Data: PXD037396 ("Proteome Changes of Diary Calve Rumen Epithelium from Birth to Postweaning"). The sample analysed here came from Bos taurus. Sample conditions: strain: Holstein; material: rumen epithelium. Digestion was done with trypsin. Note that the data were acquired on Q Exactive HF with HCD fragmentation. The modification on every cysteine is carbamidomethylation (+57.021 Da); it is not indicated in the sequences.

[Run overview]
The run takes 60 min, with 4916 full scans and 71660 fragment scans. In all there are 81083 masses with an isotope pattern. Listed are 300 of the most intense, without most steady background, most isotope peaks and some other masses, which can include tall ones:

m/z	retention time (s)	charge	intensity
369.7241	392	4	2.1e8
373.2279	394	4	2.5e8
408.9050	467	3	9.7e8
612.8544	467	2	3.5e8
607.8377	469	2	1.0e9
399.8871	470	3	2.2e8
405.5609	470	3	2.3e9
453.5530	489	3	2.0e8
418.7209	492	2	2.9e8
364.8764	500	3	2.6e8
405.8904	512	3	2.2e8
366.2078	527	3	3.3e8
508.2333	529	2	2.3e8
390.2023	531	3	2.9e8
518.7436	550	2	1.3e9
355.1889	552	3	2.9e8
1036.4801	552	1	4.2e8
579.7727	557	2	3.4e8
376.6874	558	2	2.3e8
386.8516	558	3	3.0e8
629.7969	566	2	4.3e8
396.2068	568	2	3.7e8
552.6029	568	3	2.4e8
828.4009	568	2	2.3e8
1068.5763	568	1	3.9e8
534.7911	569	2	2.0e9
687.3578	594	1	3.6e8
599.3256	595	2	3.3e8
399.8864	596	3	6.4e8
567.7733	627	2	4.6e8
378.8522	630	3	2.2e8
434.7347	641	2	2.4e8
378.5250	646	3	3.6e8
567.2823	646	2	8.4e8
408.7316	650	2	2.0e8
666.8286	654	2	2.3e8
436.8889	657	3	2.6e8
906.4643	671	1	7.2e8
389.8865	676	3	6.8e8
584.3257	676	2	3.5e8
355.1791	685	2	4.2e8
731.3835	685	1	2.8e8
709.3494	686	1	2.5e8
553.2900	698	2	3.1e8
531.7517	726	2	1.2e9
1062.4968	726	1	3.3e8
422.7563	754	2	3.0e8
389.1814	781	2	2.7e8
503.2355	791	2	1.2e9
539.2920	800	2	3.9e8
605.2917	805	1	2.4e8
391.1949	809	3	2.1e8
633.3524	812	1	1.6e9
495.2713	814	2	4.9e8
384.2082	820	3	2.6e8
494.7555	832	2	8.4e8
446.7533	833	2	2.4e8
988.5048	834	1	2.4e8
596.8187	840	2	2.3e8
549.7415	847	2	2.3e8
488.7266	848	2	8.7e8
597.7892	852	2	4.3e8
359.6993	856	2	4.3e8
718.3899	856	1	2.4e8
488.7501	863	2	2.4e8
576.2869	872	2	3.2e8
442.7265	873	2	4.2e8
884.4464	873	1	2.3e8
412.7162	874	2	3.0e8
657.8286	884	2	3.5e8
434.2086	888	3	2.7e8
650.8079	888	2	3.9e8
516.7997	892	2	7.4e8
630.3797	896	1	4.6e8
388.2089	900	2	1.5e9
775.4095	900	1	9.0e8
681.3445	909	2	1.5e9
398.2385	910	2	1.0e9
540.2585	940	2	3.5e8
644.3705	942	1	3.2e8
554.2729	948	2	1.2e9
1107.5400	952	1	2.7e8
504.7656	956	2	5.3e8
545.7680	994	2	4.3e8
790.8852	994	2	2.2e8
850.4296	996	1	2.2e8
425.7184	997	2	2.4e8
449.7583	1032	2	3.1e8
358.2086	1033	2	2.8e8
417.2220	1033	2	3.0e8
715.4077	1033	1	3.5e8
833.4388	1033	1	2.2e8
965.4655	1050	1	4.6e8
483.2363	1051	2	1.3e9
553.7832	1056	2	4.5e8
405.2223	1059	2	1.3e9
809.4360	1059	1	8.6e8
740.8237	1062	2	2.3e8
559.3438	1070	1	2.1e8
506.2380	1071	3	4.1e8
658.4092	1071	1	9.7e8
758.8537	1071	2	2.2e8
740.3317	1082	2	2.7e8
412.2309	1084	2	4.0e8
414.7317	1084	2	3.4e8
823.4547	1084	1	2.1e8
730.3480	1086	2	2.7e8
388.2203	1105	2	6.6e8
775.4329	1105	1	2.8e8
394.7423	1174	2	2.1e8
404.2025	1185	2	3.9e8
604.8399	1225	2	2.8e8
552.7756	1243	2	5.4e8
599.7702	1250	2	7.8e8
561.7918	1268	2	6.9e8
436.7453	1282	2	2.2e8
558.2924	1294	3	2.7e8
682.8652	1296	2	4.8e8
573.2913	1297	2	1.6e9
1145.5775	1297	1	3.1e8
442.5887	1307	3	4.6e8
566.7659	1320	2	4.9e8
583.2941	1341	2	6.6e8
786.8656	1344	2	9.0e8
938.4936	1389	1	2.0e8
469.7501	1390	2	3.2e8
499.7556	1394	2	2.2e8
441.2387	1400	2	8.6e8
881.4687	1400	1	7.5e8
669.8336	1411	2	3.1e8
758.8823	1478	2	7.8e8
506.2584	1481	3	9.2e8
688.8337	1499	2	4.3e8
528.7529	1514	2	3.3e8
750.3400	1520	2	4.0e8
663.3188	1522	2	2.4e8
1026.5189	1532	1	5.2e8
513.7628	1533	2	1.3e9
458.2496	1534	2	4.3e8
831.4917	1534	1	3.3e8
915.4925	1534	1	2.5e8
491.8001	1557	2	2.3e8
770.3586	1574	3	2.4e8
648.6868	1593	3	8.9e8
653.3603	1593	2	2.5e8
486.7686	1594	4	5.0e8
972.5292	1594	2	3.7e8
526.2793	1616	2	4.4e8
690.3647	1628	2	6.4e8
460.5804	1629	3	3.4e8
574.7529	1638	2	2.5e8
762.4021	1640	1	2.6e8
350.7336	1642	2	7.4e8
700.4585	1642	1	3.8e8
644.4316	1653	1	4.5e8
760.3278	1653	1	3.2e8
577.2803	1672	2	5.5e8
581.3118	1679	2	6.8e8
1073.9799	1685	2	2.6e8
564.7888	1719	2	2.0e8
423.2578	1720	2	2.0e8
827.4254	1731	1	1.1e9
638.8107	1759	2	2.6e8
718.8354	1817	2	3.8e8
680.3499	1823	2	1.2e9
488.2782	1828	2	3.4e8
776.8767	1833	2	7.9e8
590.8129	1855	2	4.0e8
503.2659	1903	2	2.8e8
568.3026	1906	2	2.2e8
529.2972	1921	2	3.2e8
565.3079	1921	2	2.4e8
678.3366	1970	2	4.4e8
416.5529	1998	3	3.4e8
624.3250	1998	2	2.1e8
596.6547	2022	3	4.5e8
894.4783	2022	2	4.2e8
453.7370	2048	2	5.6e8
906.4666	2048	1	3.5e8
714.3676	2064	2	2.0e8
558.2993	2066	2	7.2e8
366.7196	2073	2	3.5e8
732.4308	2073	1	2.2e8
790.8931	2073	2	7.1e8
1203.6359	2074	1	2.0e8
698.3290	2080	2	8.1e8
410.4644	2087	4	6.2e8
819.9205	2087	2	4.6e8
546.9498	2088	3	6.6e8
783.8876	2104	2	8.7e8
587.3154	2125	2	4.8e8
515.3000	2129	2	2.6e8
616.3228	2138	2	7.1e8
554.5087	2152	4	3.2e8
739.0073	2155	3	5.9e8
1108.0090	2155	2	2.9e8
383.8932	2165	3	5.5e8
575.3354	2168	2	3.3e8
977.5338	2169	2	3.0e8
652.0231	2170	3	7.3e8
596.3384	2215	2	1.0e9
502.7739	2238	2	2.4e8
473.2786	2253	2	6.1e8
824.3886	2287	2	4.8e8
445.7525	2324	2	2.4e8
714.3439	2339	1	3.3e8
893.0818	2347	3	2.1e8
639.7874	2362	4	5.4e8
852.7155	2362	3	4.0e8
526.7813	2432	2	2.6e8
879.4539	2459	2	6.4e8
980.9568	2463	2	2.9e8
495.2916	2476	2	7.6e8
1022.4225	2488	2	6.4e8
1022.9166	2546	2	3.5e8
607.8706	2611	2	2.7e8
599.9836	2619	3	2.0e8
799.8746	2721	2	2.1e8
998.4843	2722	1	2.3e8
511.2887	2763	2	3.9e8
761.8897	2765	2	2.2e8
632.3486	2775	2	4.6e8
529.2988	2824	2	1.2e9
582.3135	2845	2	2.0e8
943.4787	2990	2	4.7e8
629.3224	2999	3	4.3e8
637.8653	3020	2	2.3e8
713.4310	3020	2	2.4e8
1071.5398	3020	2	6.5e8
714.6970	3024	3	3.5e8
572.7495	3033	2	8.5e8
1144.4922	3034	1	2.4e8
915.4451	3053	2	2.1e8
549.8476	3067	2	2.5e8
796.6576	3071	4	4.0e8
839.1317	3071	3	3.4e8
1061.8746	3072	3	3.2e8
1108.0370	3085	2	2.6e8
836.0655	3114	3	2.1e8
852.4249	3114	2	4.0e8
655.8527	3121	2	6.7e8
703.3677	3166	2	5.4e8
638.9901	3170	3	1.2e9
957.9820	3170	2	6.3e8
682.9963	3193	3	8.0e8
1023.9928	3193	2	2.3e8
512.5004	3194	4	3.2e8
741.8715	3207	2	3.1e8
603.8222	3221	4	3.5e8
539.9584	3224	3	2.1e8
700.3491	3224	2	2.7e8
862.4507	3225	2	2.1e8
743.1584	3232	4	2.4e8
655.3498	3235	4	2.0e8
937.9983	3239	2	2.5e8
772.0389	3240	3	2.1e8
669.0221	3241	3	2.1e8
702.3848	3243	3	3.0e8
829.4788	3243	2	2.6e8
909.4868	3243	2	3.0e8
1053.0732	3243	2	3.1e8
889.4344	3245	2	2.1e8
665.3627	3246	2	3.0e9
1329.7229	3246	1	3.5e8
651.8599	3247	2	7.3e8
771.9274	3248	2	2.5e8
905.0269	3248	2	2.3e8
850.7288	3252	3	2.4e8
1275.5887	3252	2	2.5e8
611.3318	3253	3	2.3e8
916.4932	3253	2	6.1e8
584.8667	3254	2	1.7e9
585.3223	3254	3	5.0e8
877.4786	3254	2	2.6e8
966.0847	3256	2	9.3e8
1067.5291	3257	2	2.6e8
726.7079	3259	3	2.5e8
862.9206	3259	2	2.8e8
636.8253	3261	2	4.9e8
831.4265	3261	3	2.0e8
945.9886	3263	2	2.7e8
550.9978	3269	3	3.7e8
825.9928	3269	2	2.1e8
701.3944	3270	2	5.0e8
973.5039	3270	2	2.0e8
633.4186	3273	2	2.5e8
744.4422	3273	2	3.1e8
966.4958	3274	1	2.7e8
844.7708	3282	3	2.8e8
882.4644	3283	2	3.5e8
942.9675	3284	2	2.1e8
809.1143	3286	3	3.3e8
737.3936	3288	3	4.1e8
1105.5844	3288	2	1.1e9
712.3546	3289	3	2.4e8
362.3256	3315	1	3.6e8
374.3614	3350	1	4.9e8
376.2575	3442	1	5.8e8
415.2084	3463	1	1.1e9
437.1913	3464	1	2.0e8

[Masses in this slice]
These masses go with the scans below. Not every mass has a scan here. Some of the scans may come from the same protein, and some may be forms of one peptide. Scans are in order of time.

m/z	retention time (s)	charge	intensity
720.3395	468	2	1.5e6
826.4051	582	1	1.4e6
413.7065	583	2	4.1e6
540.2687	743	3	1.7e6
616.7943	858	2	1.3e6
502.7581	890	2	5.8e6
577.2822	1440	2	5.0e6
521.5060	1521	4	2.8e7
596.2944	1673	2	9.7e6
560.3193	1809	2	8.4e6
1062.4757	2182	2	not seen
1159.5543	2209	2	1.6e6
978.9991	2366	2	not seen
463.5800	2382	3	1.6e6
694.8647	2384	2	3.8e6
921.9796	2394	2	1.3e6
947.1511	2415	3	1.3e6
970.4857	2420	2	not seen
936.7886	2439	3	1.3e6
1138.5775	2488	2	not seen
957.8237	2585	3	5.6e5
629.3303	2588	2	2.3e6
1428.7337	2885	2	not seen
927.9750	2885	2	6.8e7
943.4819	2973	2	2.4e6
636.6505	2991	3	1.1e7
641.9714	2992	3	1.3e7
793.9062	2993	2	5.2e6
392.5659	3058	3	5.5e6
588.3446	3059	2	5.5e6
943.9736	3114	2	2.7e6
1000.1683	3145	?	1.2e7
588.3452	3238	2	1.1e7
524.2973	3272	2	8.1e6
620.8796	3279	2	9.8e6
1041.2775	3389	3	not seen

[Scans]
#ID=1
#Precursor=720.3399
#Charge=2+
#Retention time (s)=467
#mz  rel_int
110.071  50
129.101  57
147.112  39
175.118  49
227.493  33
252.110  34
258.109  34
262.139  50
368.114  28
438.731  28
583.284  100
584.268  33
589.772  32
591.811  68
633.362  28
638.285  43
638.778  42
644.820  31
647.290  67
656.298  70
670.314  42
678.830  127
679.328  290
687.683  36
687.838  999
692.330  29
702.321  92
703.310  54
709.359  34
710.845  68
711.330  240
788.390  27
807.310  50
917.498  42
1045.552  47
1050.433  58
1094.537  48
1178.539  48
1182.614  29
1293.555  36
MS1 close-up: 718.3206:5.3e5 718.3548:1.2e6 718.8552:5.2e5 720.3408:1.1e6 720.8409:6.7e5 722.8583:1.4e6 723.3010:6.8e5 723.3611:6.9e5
Plausible peptides: {"SSGNPLNDKDKDK with a sodium ion in place of a proton (+21.982 Da); the site is not settled": "90%"}
From: Basigin (BSG, F6RFP6)
Fragment matches: 711.330 precursor-H2O++; 647.290 b12++; 1050.433 b10; 129.101 y1-H2O; 262.139 y2; 807.310 b8; 1094.537 y9; 1178.539 b11; 638.285 b12-H2O++; 670.314 b7; 638.778 b12-NH3++; 147.112 y1; 1293.555 b12; 589.772 b11++; 633.362 y5

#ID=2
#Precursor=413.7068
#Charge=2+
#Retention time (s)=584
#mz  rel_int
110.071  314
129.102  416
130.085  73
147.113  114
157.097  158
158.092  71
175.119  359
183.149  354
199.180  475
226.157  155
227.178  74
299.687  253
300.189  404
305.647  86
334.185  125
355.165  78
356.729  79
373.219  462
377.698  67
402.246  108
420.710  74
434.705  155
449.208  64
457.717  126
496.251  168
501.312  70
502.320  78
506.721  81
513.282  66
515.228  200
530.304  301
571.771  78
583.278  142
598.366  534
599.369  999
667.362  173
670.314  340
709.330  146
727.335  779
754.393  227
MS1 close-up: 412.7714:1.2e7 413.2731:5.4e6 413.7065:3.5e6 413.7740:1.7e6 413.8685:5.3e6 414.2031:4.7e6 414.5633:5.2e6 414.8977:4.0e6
Plausible peptides: {"VGSSSSFR": "99%"}
From: Keratin, type II cytoskeletal 8 (KRT8, P05786) (or a close relative)
Fragment matches: 727.335 y7; 129.102 a2; 175.119 y1; 670.314 y6; 496.251 y4; 157.097 b2; 709.330 y7-H2O; 583.278 y5; 355.165 y7-H2O++; 158.092 y1-NH3

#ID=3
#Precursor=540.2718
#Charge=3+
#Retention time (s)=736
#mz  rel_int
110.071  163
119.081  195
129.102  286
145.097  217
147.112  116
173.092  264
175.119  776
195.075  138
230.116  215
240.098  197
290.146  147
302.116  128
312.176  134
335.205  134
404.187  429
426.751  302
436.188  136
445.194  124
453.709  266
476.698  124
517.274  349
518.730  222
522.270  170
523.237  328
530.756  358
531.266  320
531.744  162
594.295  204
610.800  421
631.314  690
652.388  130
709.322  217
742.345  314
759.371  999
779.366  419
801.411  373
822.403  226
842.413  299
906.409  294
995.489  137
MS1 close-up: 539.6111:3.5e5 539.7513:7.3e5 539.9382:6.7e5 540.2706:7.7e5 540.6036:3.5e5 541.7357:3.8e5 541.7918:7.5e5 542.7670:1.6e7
Plausible peptides: {"TQPAPQGHPEEITGR with an M+1 precursor": "80%"}
From: Specifically androgen-regulated gene protein (SARG, A5D7K1), if the peptide is right
Fragment matches: 175.119 y1; 610.800 y11++; 801.411 y7; 230.116 b2; 110.071 imm. H; 995.489 y9

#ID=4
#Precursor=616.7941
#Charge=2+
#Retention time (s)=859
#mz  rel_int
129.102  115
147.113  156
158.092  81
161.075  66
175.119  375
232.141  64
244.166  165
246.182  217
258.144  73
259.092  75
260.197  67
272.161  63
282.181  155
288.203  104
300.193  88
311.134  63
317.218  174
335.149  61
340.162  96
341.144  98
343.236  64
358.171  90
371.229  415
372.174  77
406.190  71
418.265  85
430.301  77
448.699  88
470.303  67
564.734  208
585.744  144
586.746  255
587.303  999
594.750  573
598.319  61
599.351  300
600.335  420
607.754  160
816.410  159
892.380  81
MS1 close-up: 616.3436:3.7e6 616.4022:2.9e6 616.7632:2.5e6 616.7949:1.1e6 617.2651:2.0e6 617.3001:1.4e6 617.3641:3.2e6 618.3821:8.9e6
Plausible peptides: {"GMLDPAEKDEK": "50%"}
From: Peroxiredoxin-6 (PRDX6, O77834), if the peptide is right
Fragment matches: 816.410 y7; 147.113 y1; 129.102 y1-H2O; 258.144 y2-H2O; 161.075 a2

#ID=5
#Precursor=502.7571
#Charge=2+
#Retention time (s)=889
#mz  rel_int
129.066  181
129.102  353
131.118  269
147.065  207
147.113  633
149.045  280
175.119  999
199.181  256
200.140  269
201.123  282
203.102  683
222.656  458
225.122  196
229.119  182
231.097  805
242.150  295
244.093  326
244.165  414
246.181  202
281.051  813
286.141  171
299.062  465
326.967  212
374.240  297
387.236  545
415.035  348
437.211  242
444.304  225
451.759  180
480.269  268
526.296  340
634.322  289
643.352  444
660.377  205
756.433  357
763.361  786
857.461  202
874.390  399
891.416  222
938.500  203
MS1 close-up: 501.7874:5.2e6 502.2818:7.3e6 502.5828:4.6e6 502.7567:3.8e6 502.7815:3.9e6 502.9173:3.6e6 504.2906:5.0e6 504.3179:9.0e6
Plausible peptides: {"LQEMEGAVK": "99%"}
From: Myosin-11 (MYH11, A0A3Q1LWN6)
Fragment matches: 763.361 y7; 147.113 y1; 874.390 y8-NH3; 129.102 y1-H2O; 374.240 y4; 242.150 b2; 634.322 y6; 437.211 y8-H2O++; 891.416 y8; 246.181 y2; 225.122 b2-NH3

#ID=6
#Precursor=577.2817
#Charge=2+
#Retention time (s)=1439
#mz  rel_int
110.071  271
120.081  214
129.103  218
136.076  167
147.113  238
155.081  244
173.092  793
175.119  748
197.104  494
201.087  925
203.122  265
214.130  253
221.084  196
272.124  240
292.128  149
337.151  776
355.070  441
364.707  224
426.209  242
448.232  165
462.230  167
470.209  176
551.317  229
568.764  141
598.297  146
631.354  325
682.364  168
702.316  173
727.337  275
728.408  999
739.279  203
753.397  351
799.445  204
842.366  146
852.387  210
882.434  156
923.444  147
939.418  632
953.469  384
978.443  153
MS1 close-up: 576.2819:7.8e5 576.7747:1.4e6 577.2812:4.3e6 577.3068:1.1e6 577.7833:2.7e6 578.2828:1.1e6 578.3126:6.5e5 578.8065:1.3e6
Plausible peptides: {"AEAEAMYQIK": "99%"}
From: Keratin, type II cytoskeletal 8 (KRT8, P05786) (or a close relative)
Fragment matches: 201.087 b2; 173.092 a2; 953.469 y8; 753.397 y6; 272.124 b3; 147.113 y1; 551.317 y4; 129.103 y1-H2O; 682.364 y5; 136.076 imm. Y; 882.434 y7; 568.764 precursor-NH3++

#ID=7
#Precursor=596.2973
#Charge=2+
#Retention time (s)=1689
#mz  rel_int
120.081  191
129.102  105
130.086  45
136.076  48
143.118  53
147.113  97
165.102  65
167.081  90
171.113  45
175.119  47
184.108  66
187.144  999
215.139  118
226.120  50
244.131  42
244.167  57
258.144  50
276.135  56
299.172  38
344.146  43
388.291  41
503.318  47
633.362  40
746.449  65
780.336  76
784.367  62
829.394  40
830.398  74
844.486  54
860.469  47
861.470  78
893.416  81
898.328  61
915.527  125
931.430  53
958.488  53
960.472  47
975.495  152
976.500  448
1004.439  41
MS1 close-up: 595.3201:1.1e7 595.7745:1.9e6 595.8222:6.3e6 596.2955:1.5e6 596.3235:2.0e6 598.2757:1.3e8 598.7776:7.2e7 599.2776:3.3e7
Plausible peptides: {"VAQLCDFNPK": "99%"}
From: Clathrin light chain B (CLTB, P04975)
Fragment matches: 120.081 imm. F; 129.102 y1-H2O; 147.113 y1; 893.416 y7; 780.336 y6; 244.167 y2; 143.118 a2; 171.113 b2; 130.086 y1-NH3; 299.172 b3
Probably mixed in: TIDDLEDKLK [z=2] - 215.139 b2; 388.291 y3; 503.318 y4; 860.469 y7; 975.495 y8

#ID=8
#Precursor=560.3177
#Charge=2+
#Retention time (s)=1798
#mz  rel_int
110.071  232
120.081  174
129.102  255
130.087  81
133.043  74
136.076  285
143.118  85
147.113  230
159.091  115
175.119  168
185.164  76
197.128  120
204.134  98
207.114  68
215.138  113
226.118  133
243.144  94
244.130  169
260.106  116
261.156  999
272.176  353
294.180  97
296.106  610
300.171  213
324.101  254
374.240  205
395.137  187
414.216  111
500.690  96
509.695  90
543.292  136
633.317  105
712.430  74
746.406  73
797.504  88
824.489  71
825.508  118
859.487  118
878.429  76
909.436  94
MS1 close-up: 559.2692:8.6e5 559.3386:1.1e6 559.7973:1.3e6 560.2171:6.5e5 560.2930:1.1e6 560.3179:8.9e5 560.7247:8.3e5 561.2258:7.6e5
Plausible peptides: {"FLISEILER": "80%"}
From: Carnitine O-palmitoyltransferase 2, mitochondrial (CPT2, A0AAA9T4Y7), if the peptide is right
Fragment matches: 261.156 b2; 374.240 b3; 120.081 imm. F; 175.119 y1; 859.487 y7; 746.406 y6

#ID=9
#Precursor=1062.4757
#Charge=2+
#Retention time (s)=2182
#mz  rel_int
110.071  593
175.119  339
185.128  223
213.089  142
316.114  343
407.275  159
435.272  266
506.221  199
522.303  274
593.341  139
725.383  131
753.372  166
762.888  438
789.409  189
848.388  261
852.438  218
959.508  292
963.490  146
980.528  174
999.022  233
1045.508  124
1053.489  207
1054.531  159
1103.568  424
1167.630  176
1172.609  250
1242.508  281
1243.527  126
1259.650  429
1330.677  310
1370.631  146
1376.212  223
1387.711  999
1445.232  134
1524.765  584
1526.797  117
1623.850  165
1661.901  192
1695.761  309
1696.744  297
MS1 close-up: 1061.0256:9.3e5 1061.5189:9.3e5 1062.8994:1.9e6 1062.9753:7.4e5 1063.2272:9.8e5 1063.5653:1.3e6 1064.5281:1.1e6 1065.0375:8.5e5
Plausible peptides: {"EDALPDLKTEYEVDSEDR": "90%"}
From: Basigin (BSG, F6RFP6)
Fragment matches: 316.114 b3; 175.119 y1; 1695.761 y14; 1242.508 y10; 848.388 y14++; 1053.489 precursor-H2O++; 506.221 y4

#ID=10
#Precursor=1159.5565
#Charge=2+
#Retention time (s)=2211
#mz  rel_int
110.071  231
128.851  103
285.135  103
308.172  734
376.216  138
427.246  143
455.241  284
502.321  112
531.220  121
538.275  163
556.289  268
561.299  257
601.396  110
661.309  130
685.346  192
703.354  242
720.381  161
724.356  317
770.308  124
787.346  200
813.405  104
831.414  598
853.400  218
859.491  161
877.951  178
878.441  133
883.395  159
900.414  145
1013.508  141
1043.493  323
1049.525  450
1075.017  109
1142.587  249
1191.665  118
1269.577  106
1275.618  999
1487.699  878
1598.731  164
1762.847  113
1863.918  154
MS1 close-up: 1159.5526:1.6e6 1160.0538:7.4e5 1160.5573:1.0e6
Plausible peptides: {"VAHFTFQPDPEPVEYGQTQK": "99%"}
From: 2-oxoisovalerate dehydrogenase subunit beta, mitochondrial (BCKDHB, P21839)
Fragment matches: 1275.618 y11; 1487.699 y13; 308.172 b3; 831.414 b7; 1049.525 y9; 1043.493 b9; 724.356 y6; 455.241 b4; 556.289 b5; 561.299 y5; 703.354 b6; 110.071 imm. H; 853.400 y7; 685.346 b6-H2O; 1598.731 y14-NH3; 538.275 b5-H2O; 427.246 a4; 376.216 y3; 1762.847 y15; 1269.577 b11; 813.405 b7-H2O; 285.135 internal HF

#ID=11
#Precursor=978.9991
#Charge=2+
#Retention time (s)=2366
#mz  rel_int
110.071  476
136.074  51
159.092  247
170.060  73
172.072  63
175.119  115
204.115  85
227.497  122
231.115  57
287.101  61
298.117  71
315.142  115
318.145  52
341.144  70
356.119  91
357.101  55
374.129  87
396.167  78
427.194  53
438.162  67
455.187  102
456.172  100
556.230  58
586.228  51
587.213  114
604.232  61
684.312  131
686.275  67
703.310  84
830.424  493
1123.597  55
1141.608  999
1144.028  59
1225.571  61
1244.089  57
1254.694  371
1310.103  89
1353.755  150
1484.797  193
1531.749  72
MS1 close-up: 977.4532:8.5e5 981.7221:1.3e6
Plausible peptides: {"NGDSVMVLPTIPEEEAKK": "90%"}
From: Peroxiredoxin-6 (PRDX6, O77834)
Fragment matches: 1141.608 y10; 830.424 y7; 1254.694 y11; 1484.797 y13; 1353.755 y12; 587.213 b6-NH3; 455.187 b5-H2O; 456.172 b5-NH3; 356.119 b4-H2O; 374.129 b4; 703.310 b7; 686.275 b7-NH3; 172.072 b2; 604.232 b6; 287.101 b3; 231.115 internal VM; 357.101 b4-NH3; 1123.597 y10-H2O; 318.145 internal SVM; 586.228 b6-H2O

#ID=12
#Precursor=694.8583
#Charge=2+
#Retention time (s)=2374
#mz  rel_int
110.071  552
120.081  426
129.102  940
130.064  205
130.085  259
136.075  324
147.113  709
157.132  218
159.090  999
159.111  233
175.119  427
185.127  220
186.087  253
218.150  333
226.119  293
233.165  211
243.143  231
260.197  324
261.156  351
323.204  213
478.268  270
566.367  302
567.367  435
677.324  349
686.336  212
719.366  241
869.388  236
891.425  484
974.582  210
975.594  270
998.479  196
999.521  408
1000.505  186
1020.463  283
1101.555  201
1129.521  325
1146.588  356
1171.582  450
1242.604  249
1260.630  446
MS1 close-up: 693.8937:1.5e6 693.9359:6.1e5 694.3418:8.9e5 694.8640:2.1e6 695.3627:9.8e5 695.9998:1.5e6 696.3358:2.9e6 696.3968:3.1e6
Plausible peptides: {"KNFGTSLYSMIK": "90%"}
From: Annexin A5 (ANXA5, P81287)
Fragment matches: 129.102 y1-H2O; 147.113 y1; 1260.630 y11; 120.081 imm. F; 999.521 y9; 1146.588 y10; 1129.521 b10; 260.197 y2; 136.075 imm. Y; 226.119 b2-NH3; 478.268 y4; 130.085 y1-NH3; 1242.604 b11; 243.143 b2; 998.479 b9

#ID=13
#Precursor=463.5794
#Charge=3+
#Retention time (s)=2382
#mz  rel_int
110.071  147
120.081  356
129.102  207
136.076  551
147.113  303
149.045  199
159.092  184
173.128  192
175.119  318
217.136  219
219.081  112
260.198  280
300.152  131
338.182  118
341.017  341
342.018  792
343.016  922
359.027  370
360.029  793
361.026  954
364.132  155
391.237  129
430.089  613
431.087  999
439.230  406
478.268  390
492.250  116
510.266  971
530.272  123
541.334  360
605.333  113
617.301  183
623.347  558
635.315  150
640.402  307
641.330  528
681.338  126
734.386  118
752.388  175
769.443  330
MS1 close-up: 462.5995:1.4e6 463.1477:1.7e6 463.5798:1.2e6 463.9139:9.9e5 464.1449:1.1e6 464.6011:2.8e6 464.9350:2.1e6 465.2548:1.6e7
The same neutral mass as scan 12, in a different charge state and at about the same time. Shared peaks include scan 12's y1, y2 and y4.
Plausible peptides: {"KNFGTSLYSMIK": "99%"}
From: Annexin A5 (ANXA5, P81287)
Fragment matches: 136.076 imm. Y; 641.330 y5; 478.268 y4; 120.081 imm. F; 147.113 y1; 260.198 y2; 129.102 y1-H2O; 617.301 b6-H2O; 635.315 b6; 391.237 y3; 530.272 b5-H2O

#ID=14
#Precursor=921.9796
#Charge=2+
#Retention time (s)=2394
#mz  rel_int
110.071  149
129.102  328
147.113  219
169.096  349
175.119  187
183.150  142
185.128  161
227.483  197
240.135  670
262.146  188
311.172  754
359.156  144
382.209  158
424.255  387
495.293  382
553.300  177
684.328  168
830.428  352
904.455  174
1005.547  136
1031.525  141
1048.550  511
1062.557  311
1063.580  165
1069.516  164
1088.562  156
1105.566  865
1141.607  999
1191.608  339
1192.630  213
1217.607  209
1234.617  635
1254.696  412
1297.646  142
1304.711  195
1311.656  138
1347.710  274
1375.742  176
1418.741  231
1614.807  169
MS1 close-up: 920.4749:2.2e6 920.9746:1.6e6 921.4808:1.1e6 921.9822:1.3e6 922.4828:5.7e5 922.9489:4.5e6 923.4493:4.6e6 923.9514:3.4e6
Compared with scan 11, this peptide measures about 114.04 Da lighter. Recurring here: that scan's y7, y10 and y11.
Plausible peptides: {"GDSVMVLPTIPEEEAKK": "90%"}
From: Peroxiredoxin-6 (PRDX6, O77834)
Fragment matches: 1141.607 y10; 1254.696 y11; 830.428 y7; 129.102 y1-H2O; 147.113 y1; 359.156 b4

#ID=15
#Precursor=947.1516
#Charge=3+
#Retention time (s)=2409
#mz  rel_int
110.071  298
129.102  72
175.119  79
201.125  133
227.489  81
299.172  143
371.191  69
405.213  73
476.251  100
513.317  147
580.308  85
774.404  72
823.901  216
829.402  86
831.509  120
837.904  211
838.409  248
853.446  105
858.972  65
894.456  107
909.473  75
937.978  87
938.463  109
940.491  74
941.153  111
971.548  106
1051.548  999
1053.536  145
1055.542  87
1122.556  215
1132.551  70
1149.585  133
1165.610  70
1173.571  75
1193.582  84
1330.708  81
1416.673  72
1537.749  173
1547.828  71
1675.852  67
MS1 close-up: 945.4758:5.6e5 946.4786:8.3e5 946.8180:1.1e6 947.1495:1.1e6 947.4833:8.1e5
Plausible peptides: {"RLPPLQEHPLYKDEVCYIFHQR with an M+1 precursor": "60%"}
From: Large ribosomal subunit protein mL37 (MRPL37, A4FUC0), if the peptide is right
Fragment matches: 1051.548 b9-NH3; 110.071 imm. H; 1122.556 y8; 941.153 precursor-NH3+++; 971.548 b8; 829.402 y12++; 175.119 y1; 858.972 b14++

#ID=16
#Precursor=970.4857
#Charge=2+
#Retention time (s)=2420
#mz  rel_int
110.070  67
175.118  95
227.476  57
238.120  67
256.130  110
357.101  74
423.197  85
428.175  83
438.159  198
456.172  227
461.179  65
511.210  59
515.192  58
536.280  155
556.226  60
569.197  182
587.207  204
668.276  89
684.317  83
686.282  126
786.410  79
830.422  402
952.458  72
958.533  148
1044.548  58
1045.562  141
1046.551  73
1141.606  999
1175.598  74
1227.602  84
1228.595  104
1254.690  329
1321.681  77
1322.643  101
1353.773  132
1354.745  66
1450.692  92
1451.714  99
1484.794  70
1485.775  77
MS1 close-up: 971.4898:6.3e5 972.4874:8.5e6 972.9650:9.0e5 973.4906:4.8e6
Plausible peptides: {"N[-17.0265]GDSVMVLPTIPEEEAKK": "35%"}
From: Peroxiredoxin-6 (PRDX6, O77834), if the peptide is right
Fragment matches: 1141.606 y10; 830.422 y7; 1254.690 y11; 456.172 b5; 587.207 b6; 438.159 b5-H2O; 569.197 b6-H2O; 1353.773 y12; 686.282 b7; 668.276 b7-H2O; 684.317 internal PEEEAK; 428.175 a5; 357.101 b4; 1484.794 y13; 556.226 internal PEEEA; 1044.548 y9

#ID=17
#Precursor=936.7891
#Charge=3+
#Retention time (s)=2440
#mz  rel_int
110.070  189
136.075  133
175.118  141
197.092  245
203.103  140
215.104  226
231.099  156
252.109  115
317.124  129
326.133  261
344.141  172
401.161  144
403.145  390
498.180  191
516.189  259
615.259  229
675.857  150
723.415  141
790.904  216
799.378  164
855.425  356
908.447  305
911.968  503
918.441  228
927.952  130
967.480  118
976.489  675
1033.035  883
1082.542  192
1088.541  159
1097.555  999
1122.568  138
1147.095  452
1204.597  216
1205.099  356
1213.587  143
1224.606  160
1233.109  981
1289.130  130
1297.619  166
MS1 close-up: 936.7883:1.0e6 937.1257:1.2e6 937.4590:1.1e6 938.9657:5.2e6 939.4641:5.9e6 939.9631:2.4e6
Plausible peptides: {"[+42.0106]-ATEGDVELELETETSGPERPPEKPR": "99%"}
From: LOC100138230 protein (LOC100138230, A6QQ09)
Fragment matches: 1097.555 y19++; 1233.109 y22++; 1033.035 y18++; 976.489 y17++; 911.968 y16++; 1147.095 y20++; 403.145 internal TEGD; 1205.099 y21++ iso1; 855.425 y15++; 326.133 b3-H2O; 516.189 b5; 197.092 b2-H2O; 615.259 b6; 215.104 b2; 1204.597 y21++; 790.904 y14++; 498.180 b5-H2O; 344.141 b3; 1297.619 y23++; 1224.606 y22-NH3++; 1088.541 y19-H2O++; 231.099 internal TE; 675.857 y12++; 401.161 b4; 175.118 y1; 723.415 y6; 203.103 internal TE-CO; 1289.130 y23-NH3++; 967.480 y17-H2O++

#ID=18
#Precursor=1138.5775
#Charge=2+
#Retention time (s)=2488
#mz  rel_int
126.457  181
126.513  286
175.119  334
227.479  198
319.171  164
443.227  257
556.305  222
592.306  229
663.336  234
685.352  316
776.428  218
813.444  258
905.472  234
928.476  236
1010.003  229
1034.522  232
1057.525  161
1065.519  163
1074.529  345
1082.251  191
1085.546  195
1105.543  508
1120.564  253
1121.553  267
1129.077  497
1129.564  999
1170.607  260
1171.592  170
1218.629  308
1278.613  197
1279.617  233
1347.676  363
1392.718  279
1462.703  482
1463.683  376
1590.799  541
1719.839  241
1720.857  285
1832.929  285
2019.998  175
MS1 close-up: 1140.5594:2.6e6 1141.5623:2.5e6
Plausible peptides: {"KQADLEKDELAEELASSVSGR with an M+1 precursor": "99%"}
From: Myosin-11 (MYH11, A0A3Q1LWN6)
Fragment matches: 1129.564 precursor-NH3++; 1590.799 y15; 1105.543 y11; 1129.077 precursor-H2O++; 1462.703 y14; 1347.676 y13; 175.119 y1; 685.352 b6; 1218.629 y12; 1832.929 y17; 1170.607 b10; 813.444 b7; 443.227 b4; 1719.839 y16; 928.476 b8; 663.336 y7; 905.472 y9; 1034.522 y10; 1010.003 y19++; 592.306 y6; 556.305 b5; 776.428 y8; 319.171 y3; 1065.519 y20-NH3++; 1057.525 b9

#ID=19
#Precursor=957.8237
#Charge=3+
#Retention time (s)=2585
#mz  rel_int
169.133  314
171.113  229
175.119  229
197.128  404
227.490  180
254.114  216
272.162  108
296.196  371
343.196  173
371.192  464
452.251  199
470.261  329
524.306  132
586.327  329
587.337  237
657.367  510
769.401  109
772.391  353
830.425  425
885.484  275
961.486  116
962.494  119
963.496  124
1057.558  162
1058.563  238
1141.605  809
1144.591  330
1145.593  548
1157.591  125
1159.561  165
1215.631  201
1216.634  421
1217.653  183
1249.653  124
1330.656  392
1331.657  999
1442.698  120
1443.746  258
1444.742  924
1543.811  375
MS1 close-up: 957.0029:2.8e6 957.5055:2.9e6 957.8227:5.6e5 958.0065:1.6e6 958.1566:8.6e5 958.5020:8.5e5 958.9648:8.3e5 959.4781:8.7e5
Plausible peptides: {"VATPVDWKN[+0.9840]GDSVM[+15.9949]VLPTIPEEEAKK with an M+1 precursor": "55%"}
From: Peroxiredoxin-6 (PRDX6, O77834), if the peptide is right
Fragment matches: 1141.605 y10; 830.425 y7; 1144.591 y20++; 586.327 y5-H2O; 171.113 b2; 769.401 b7; 272.162 b3

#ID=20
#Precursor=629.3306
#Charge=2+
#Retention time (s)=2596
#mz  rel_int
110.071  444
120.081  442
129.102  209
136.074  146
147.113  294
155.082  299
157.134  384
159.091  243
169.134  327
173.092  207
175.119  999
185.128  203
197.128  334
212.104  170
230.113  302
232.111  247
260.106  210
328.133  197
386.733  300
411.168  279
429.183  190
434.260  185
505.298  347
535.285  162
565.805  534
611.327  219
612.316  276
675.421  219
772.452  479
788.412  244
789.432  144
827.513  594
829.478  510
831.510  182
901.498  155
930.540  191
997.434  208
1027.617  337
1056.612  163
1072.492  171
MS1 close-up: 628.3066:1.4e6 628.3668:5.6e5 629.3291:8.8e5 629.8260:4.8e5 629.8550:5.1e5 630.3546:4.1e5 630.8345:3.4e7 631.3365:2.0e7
Plausible peptides: unidentified

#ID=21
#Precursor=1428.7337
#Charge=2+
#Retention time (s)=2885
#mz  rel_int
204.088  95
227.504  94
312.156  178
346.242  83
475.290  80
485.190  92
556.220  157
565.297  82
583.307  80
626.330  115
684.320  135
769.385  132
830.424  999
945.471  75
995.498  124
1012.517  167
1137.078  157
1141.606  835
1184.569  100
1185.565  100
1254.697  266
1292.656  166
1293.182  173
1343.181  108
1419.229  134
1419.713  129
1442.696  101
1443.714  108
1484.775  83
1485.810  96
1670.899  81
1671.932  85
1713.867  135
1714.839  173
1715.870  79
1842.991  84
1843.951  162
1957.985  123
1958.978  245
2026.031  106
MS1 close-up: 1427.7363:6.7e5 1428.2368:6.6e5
Plausible peptides: {"VATPVDWKN[+0.9840]GDSVMVLPTIPEEEAKK with an M+2 precursor": "90%"}
From: Peroxiredoxin-6 (PRDX6, O77834)
Fragment matches: 830.424 y7; 1141.606 y10; 1254.697 y11; 1958.978 y18 iso1; 312.156 internal PVD; 1012.517 b9; 684.320 internal PEEEAK; 1713.867 b16; 1419.229 precursor-NH3++; 769.385 b7; 995.498 b9-NH3; 1957.985 y18; 626.330 internal PVDWK; 1184.569 b11; 1185.565 y21-NH3++; 485.190 internal PEEE; 346.242 y3; 1484.775 y13; 565.297 b6-H2O; 1670.899 y15; 583.307 b6; 475.290 y4

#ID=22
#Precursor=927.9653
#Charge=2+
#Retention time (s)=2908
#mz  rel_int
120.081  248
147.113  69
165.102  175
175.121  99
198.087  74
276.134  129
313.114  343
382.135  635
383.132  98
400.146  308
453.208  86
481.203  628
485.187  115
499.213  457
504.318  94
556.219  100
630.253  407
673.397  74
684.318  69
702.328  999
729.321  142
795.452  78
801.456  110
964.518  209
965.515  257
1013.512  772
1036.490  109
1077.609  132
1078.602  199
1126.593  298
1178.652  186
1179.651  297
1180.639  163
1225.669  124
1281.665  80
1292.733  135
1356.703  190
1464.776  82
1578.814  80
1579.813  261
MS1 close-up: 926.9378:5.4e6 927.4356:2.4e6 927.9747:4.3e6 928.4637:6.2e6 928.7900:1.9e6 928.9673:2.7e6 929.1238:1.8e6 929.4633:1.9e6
Plausible peptides: {"[+26.0157]-NGDSVMVLPTIPEEEAK": "90%"}
From: Peroxiredoxin-6 (PRDX6, O77834)
Fragment matches: 702.328 y6; 1013.512 y9; 382.135 b4-H2O; 481.203 b5-H2O; 499.213 b5; 630.253 b6; 313.114 b3; 400.146 b4; 1126.593 y10; 1356.703 y12; 729.321 b7; 1225.669 y11; 485.187 internal PEEE; 556.219 internal PEEEA; 198.087 b2; 684.318 y6-H2O; 147.113 y1

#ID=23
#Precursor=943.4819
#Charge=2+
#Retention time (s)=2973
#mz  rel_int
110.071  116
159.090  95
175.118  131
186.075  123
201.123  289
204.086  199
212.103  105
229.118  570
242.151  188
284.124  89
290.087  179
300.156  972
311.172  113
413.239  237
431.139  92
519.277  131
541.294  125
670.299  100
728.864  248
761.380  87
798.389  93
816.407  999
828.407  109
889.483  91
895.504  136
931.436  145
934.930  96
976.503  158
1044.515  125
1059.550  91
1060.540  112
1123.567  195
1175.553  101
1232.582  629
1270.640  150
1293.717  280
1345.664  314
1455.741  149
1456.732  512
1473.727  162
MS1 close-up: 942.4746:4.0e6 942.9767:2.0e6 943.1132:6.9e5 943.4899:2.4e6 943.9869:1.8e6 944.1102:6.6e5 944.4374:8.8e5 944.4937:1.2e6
Plausible peptides: {"DLAIQLGMLDPAEKDEK": "99%"}
From: Peroxiredoxin-6 (PRDX6, O77834)
Fragment matches: 816.407 y7; 300.156 b3; 1232.582 y11; 229.118 b2; 1345.664 y12; 201.123 a2; 413.239 b4; 242.151 internal IQ; 1473.727 y13; 931.436 y8; 519.277 y4; 541.294 b5; 1044.515 y9; 1175.553 y10; 670.299 internal PAEKDE; 284.124 internal DPA

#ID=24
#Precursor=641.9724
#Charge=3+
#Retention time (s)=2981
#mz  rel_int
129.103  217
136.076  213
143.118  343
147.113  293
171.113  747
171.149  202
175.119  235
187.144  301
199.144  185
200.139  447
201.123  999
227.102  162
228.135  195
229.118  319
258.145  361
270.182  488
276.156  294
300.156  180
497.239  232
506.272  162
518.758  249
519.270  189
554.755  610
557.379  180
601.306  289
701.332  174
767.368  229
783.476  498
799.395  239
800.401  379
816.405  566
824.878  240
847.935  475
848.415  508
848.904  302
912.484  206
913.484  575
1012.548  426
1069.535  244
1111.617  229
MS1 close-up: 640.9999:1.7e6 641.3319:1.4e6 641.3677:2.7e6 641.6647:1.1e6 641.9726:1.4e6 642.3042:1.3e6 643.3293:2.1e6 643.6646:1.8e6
Plausible peptides: {"DLAIQLGMLDPAEKDEK plus a calcium ion in place of two protons (+37.947 Da), site not determined": "40%"}
From: Peroxiredoxin-6 (PRDX6, O77834), if the peptide is right
Fragment matches: 201.123 a2; 816.405 y7; 848.415 y15++; 258.145 y2-H2O; 229.118 b2; 276.156 y2; 147.113 y1; 824.878 b15++; 799.395 y7-NH3; 767.368 b14++; 129.103 y1-H2O; 519.270 y4; 300.156 b3

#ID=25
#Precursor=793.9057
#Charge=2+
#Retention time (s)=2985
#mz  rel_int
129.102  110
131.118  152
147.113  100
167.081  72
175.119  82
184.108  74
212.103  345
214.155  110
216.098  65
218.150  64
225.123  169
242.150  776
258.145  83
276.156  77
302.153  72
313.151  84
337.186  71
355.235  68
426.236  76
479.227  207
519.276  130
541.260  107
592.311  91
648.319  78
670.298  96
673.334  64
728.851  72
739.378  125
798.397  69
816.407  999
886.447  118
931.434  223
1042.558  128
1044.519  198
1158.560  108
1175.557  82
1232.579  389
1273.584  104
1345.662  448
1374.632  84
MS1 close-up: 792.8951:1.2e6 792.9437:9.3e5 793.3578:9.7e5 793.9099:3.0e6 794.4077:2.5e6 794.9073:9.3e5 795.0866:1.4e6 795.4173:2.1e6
Compared with scan 23, this peptide measures about 299.15 Da lighter. Shared peaks include that scan's y4, y7, y8, y9, y10, y11 and y12.
Plausible peptides: {"IQLGMLDPAEKDEK": "99%"}
From: Peroxiredoxin-6 (PRDX6, O77834)
Fragment matches: 816.407 y7; 242.150 b2; 1345.662 y12; 1232.579 y11; 931.434 y8; 1044.519 y9; 225.123 b2-NH3; 519.276 y4; 214.155 a2; 129.102 y1-H2O; 541.260 internal PAEKD; 147.113 y1; 670.298 internal PAEKDE; 258.145 y2-H2O; 1175.557 y10; 648.319 y5; 276.156 y2; 426.236 internal PAEK; 302.153 internal LGM; 728.851 y13-NH3++; 798.397 y7-H2O; 355.235 b3; 673.334 y12++

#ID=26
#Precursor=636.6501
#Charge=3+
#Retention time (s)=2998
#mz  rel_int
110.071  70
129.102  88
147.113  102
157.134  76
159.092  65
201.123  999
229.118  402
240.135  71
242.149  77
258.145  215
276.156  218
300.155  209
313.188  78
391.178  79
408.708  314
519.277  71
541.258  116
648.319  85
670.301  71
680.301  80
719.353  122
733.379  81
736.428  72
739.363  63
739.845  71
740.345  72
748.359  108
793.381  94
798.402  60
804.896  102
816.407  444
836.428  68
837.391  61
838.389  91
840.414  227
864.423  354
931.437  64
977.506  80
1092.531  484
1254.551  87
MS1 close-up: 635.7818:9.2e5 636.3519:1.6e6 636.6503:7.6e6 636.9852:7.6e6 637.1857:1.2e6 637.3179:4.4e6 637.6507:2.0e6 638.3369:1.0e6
Plausible peptides: unidentified

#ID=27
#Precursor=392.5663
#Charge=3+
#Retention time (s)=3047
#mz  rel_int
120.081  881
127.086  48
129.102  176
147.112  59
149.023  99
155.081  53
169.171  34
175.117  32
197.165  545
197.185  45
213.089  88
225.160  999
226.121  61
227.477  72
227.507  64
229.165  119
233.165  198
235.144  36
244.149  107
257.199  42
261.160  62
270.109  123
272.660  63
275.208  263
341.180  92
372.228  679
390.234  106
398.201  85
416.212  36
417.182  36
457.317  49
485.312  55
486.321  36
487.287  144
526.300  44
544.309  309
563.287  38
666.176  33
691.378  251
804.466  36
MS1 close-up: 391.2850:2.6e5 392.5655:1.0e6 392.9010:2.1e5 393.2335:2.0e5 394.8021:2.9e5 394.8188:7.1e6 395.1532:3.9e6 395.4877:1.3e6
Plausible peptides: {"[+26.0157]-VVFIFGPDKK": "90%"}
From: Peroxiredoxin-6 (PRDX6, O77834)
Fragment matches: 225.160 b2; 120.081 imm. F; 372.228 b3; 197.165 a2; 544.309 y5; 275.208 y2; 691.378 y6; 233.165 internal FI-CO; 129.102 y1-H2O; 487.287 y4; 270.109 internal GPD; 244.149 y4++; 390.234 y3; 341.180 internal PDK; 213.089 internal PD; 398.201 internal GPDK; 272.660 y5++; 261.160 internal FI; 147.112 y1; 485.312 b4; 155.081 internal GP; 457.317 a4; 127.086 internal GP-CO; 526.300 y5-H2O; 257.199 y2-H2O; 804.466 y7; 235.144 y4-H2O++

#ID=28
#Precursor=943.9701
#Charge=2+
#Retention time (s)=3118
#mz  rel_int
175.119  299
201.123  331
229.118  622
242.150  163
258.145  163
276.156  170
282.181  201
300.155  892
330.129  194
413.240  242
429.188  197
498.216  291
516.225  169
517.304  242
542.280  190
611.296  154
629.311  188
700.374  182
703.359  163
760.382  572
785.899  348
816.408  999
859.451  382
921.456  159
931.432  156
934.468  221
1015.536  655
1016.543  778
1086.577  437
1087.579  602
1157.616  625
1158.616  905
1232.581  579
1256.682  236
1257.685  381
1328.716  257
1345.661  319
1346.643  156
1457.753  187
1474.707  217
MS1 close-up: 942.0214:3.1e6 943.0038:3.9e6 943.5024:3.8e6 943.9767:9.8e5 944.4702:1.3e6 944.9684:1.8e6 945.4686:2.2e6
Relative to scan 23, this peptide measures about 0.98 Da heavier. Recurring here: that scan's b2, b3, b4, y7, y8, y11 and y12. Shifted by that mass: that scan's b5 to 542.280, y13 to 1474.707.
Plausible peptides: {"DLAIQ[+0.9840]LGMLDPAEKDEK": "99%"}
From: Peroxiredoxin-6 (PRDX6, O77834)
Fragment matches: 816.408 y7; 300.155 b3; 229.118 b2; 1232.581 y11; 201.123 a2; 1345.661 y12; 413.240 b4; 1474.707 y13; 542.280 b5; 276.156 y2; 258.145 y2-H2O; 931.432 y8

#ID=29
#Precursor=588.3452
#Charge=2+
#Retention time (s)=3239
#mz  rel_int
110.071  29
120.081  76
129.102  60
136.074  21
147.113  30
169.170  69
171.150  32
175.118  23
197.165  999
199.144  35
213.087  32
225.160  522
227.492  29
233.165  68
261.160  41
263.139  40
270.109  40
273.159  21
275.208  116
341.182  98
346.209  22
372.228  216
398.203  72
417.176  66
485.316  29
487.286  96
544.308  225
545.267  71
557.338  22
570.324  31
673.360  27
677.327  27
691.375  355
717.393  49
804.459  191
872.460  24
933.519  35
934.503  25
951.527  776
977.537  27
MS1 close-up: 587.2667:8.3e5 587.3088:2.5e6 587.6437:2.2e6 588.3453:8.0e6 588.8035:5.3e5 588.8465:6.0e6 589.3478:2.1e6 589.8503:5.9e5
The same neutral mass as scan 27, in a different charge state, but 3 min later. The peaks in common include that scan's b3, b4, y1, y2, y4, y5, y6 and y7.
Plausible peptides: {"[+26.0157]-VVFIFGPDKK": "80%"}
From: Peroxiredoxin-6 (PRDX6, O77834), if the peptide is right
Fragment matches: 197.165 a2; 951.527 y8; 225.160 b2; 691.375 y6; 544.308 y5; 372.228 b3; 804.459 y7; 275.208 y2; 341.182 internal PDK; 487.286 y4; 120.081 imm. F; 398.203 internal GPDK; 233.165 internal FI-CO; 417.176 internal FGPD; 129.102 y1-H2O; 261.160 internal FI; 270.109 internal GPD; 933.519 y8-H2O; 213.087 internal PD; 147.113 y1; 485.316 b4; 673.360 y6-H2O; 934.503 y8-NH3

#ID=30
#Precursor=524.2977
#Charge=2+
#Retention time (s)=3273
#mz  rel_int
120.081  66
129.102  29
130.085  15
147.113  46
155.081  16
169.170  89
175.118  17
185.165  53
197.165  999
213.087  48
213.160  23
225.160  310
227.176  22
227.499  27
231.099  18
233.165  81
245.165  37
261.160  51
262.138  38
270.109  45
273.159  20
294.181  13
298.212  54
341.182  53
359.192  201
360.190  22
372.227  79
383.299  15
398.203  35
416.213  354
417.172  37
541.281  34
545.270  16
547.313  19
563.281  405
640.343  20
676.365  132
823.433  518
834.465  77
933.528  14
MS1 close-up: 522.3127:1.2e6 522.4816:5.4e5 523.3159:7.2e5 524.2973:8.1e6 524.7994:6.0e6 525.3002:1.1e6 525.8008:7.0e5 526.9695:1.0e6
Relative to scan 27, this peptide measures about 128.10 Da lighter. Shared peaks include that scan's b2, b3 and y1. Shifted by that mass: scan 27's y3 to 262.138 (y2 here), y4 to 359.192 (y3 here), y5 to 416.213 (y4 here), y6 to 563.281 (y5 here), y7 to 676.365 (y6 here).
Plausible peptides: {"[+26.0157]-VVFIFGPDK": "85%"}
From: Peroxiredoxin-6 (PRDX6, O77834)
Fragment matches: 197.165 a2; 823.433 y7; 563.281 y5; 416.213 y4; 225.160 b2; 359.192 y3; 676.365 y6; 233.165 internal FI-CO; 372.227 b3; 120.081 imm. F; 341.182 y3-H2O; 261.160 internal FI; 213.087 internal PD; 147.113 y1; 270.109 internal GPD; 262.138 y2; 398.203 y4-H2O; 129.102 y1-H2O; 155.081 internal GP; 545.270 y5-H2O; 130.085 y1-NH3

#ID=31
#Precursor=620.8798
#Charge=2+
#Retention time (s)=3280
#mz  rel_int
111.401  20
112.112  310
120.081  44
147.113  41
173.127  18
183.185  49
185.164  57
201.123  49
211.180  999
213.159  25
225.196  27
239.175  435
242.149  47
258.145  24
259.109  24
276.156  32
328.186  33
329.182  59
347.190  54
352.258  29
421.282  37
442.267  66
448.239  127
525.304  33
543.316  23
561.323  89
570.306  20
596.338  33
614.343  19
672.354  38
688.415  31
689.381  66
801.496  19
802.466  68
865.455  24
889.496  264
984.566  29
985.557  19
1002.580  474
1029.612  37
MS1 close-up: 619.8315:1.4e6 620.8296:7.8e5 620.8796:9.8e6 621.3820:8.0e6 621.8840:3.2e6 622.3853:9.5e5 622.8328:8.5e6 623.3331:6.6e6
Plausible peptides: {"[+26.0157]-VIISLQLTAEK": "65%"}
From: Peroxiredoxin-6 (PRDX6, O77834), if the peptide is right
Fragment matches: 211.180 a2; 1002.580 y9; 239.175 b2; 889.496 y8; 448.239 y4; 561.323 y5; 802.466 y7; 442.267 internal ISLQ; 689.381 y6; 329.182 y3-H2O; 347.190 y3; 201.123 internal IS; 242.149 internal LQ; 147.113 y1; 672.354 y6-NH3; 421.282 b4-H2O; 276.156 y2; 984.566 y9-H2O; 352.258 b3; 258.145 y2-H2O; 543.316 y5-H2O; 985.557 y9-NH3; 173.127 internal IS-CO

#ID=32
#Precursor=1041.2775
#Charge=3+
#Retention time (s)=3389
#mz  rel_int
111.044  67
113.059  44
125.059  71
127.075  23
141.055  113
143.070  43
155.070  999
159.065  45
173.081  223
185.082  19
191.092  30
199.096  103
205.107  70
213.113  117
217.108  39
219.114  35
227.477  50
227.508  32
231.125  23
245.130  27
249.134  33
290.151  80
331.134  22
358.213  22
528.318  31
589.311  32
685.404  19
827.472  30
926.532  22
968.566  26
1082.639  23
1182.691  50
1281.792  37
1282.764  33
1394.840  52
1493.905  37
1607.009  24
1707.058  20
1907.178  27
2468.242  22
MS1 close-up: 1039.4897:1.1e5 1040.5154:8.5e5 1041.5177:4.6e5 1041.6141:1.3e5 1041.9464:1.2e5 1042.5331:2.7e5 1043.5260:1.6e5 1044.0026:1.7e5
Plausible peptides: {"FAALWPFLGIVAEVLVLVTIIFIYEKR with an M+1 precursor": "90%"}
From: Basigin (BSG, F6RFP6)
Fragment matches: 290.151 b3; 1394.840 y11; 1182.691 y9; 1493.905 y12; 219.114 b2; 589.311 b5; 968.566 y7; 1607.009 y13

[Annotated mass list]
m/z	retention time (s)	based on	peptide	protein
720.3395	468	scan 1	SSGNPLNDKDKDK with a sodium ion in place of a proton (+21.982 Da); the site is not settled	BSG
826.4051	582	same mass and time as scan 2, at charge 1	VGSSSSFR	KRT8 (or a close relative)
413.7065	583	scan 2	VGSSSSFR	KRT8 (or a close relative)
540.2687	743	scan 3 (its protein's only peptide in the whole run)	TQPAPQGHPEEITGR with an M+1 precursor (uncertain)	SARG, if the peptide is right (rests on one peptide)
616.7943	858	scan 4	GMLDPAEKDEK (uncertain)	PRDX6, if the peptide is right
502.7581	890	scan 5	LQEMEGAVK	MYH11
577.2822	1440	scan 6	AEAEAMYQIK	KRT8 (or a close relative)
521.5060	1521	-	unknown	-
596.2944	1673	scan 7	VAQLCDFNPK	CLTB
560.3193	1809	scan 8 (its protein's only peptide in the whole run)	FLISEILER (uncertain)	CPT2, if the peptide is right (rests on one peptide)
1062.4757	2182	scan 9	EDALPDLKTEYEVDSEDR	BSG
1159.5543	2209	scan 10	VAHFTFQPDPEPVEYGQTQK	BCKDHB
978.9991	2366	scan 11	NGDSVMVLPTIPEEEAKK	PRDX6
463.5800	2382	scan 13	KNFGTSLYSMIK	ANXA5
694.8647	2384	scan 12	KNFGTSLYSMIK	ANXA5
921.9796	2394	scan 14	GDSVMVLPTIPEEEAKK	PRDX6
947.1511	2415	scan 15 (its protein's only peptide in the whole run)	RLPPLQEHPLYKDEVCYIFHQR with an M+1 precursor (uncertain)	MRPL37, if the peptide is right (rests on one peptide)
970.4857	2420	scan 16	N[-17.0265]GDSVMVLPTIPEEEAKK (only a guess)	PRDX6, if the peptide is right
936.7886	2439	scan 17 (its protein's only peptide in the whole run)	[+42.0106]-ATEGDVELELETETSGPERPPEKPR	LOC100138230 protein (A6QQ09) (rests on one peptide)
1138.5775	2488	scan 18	KQADLEKDELAEELASSVSGR with an M+1 precursor	MYH11
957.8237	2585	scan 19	VATPVDWKN[+0.9840]GDSVM[+15.9949]VLPTIPEEEAKK with an M+1 precursor (uncertain)	PRDX6, if the peptide is right
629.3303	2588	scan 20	unknown	-
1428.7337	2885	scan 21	VATPVDWKN[+0.9840]GDSVMVLPTIPEEEAKK with an M+2 precursor	PRDX6
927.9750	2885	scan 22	[+26.0157]-NGDSVMVLPTIPEEEAK	PRDX6
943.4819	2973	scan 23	DLAIQLGMLDPAEKDEK	PRDX6
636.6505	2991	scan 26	unknown	-
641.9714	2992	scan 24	DLAIQLGMLDPAEKDEK with a calcium ion in place of two protons (+37.947 Da) (unlocalised) (only a guess)	PRDX6, if the peptide is right
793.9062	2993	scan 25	IQLGMLDPAEKDEK	PRDX6
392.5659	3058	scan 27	[+26.0157]-VVFIFGPDKK	PRDX6
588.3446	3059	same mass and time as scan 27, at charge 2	[+26.0157]-VVFIFGPDKK	PRDX6
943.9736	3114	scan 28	DLAIQ[+0.9840]LGMLDPAEKDEK	PRDX6
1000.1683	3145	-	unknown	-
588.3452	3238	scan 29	[+26.0157]-VVFIFGPDKK (uncertain)	PRDX6, if the peptide is right
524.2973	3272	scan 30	[+26.0157]-VVFIFGPDK	PRDX6
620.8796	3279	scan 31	[+26.0157]-VIISLQLTAEK (uncertain)	PRDX6, if the peptide is right
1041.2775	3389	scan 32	FAALWPFLGIVAEVLVLVTIIFIYEKR with an M+1 precursor	BSG

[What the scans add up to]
- Scans 1, 9 and 32: 3 peptides of Basigin (BSG, F6RFP6). These scans cover residues 113-130, 255-281 and 300-312 of its 320 residues.
- Scans 2 and 6: 2 peptides of Keratin, type II cytoskeletal 8 (KRT8, P05786). These scans cover residues 41-48 and 283-292 of its 478 residues.
- Scans 5 and 18: 2 peptides of Myosin-11 (MYH11, A0A3Q1LWN6). These scans cover residues 1711-1731 and 1808-1816 of its 1979 residues.
- Scans 11, 14, 21, 22, 23, 25, 27, 28 and 30: 8 peptides of Peroxiredoxin-6 (PRDX6, O77834). These scans cover residues 109-125, 133-142 and 175-200 of its 224 residues. Scans 4, 16, 19, 24, 29 and 31 may belong here too.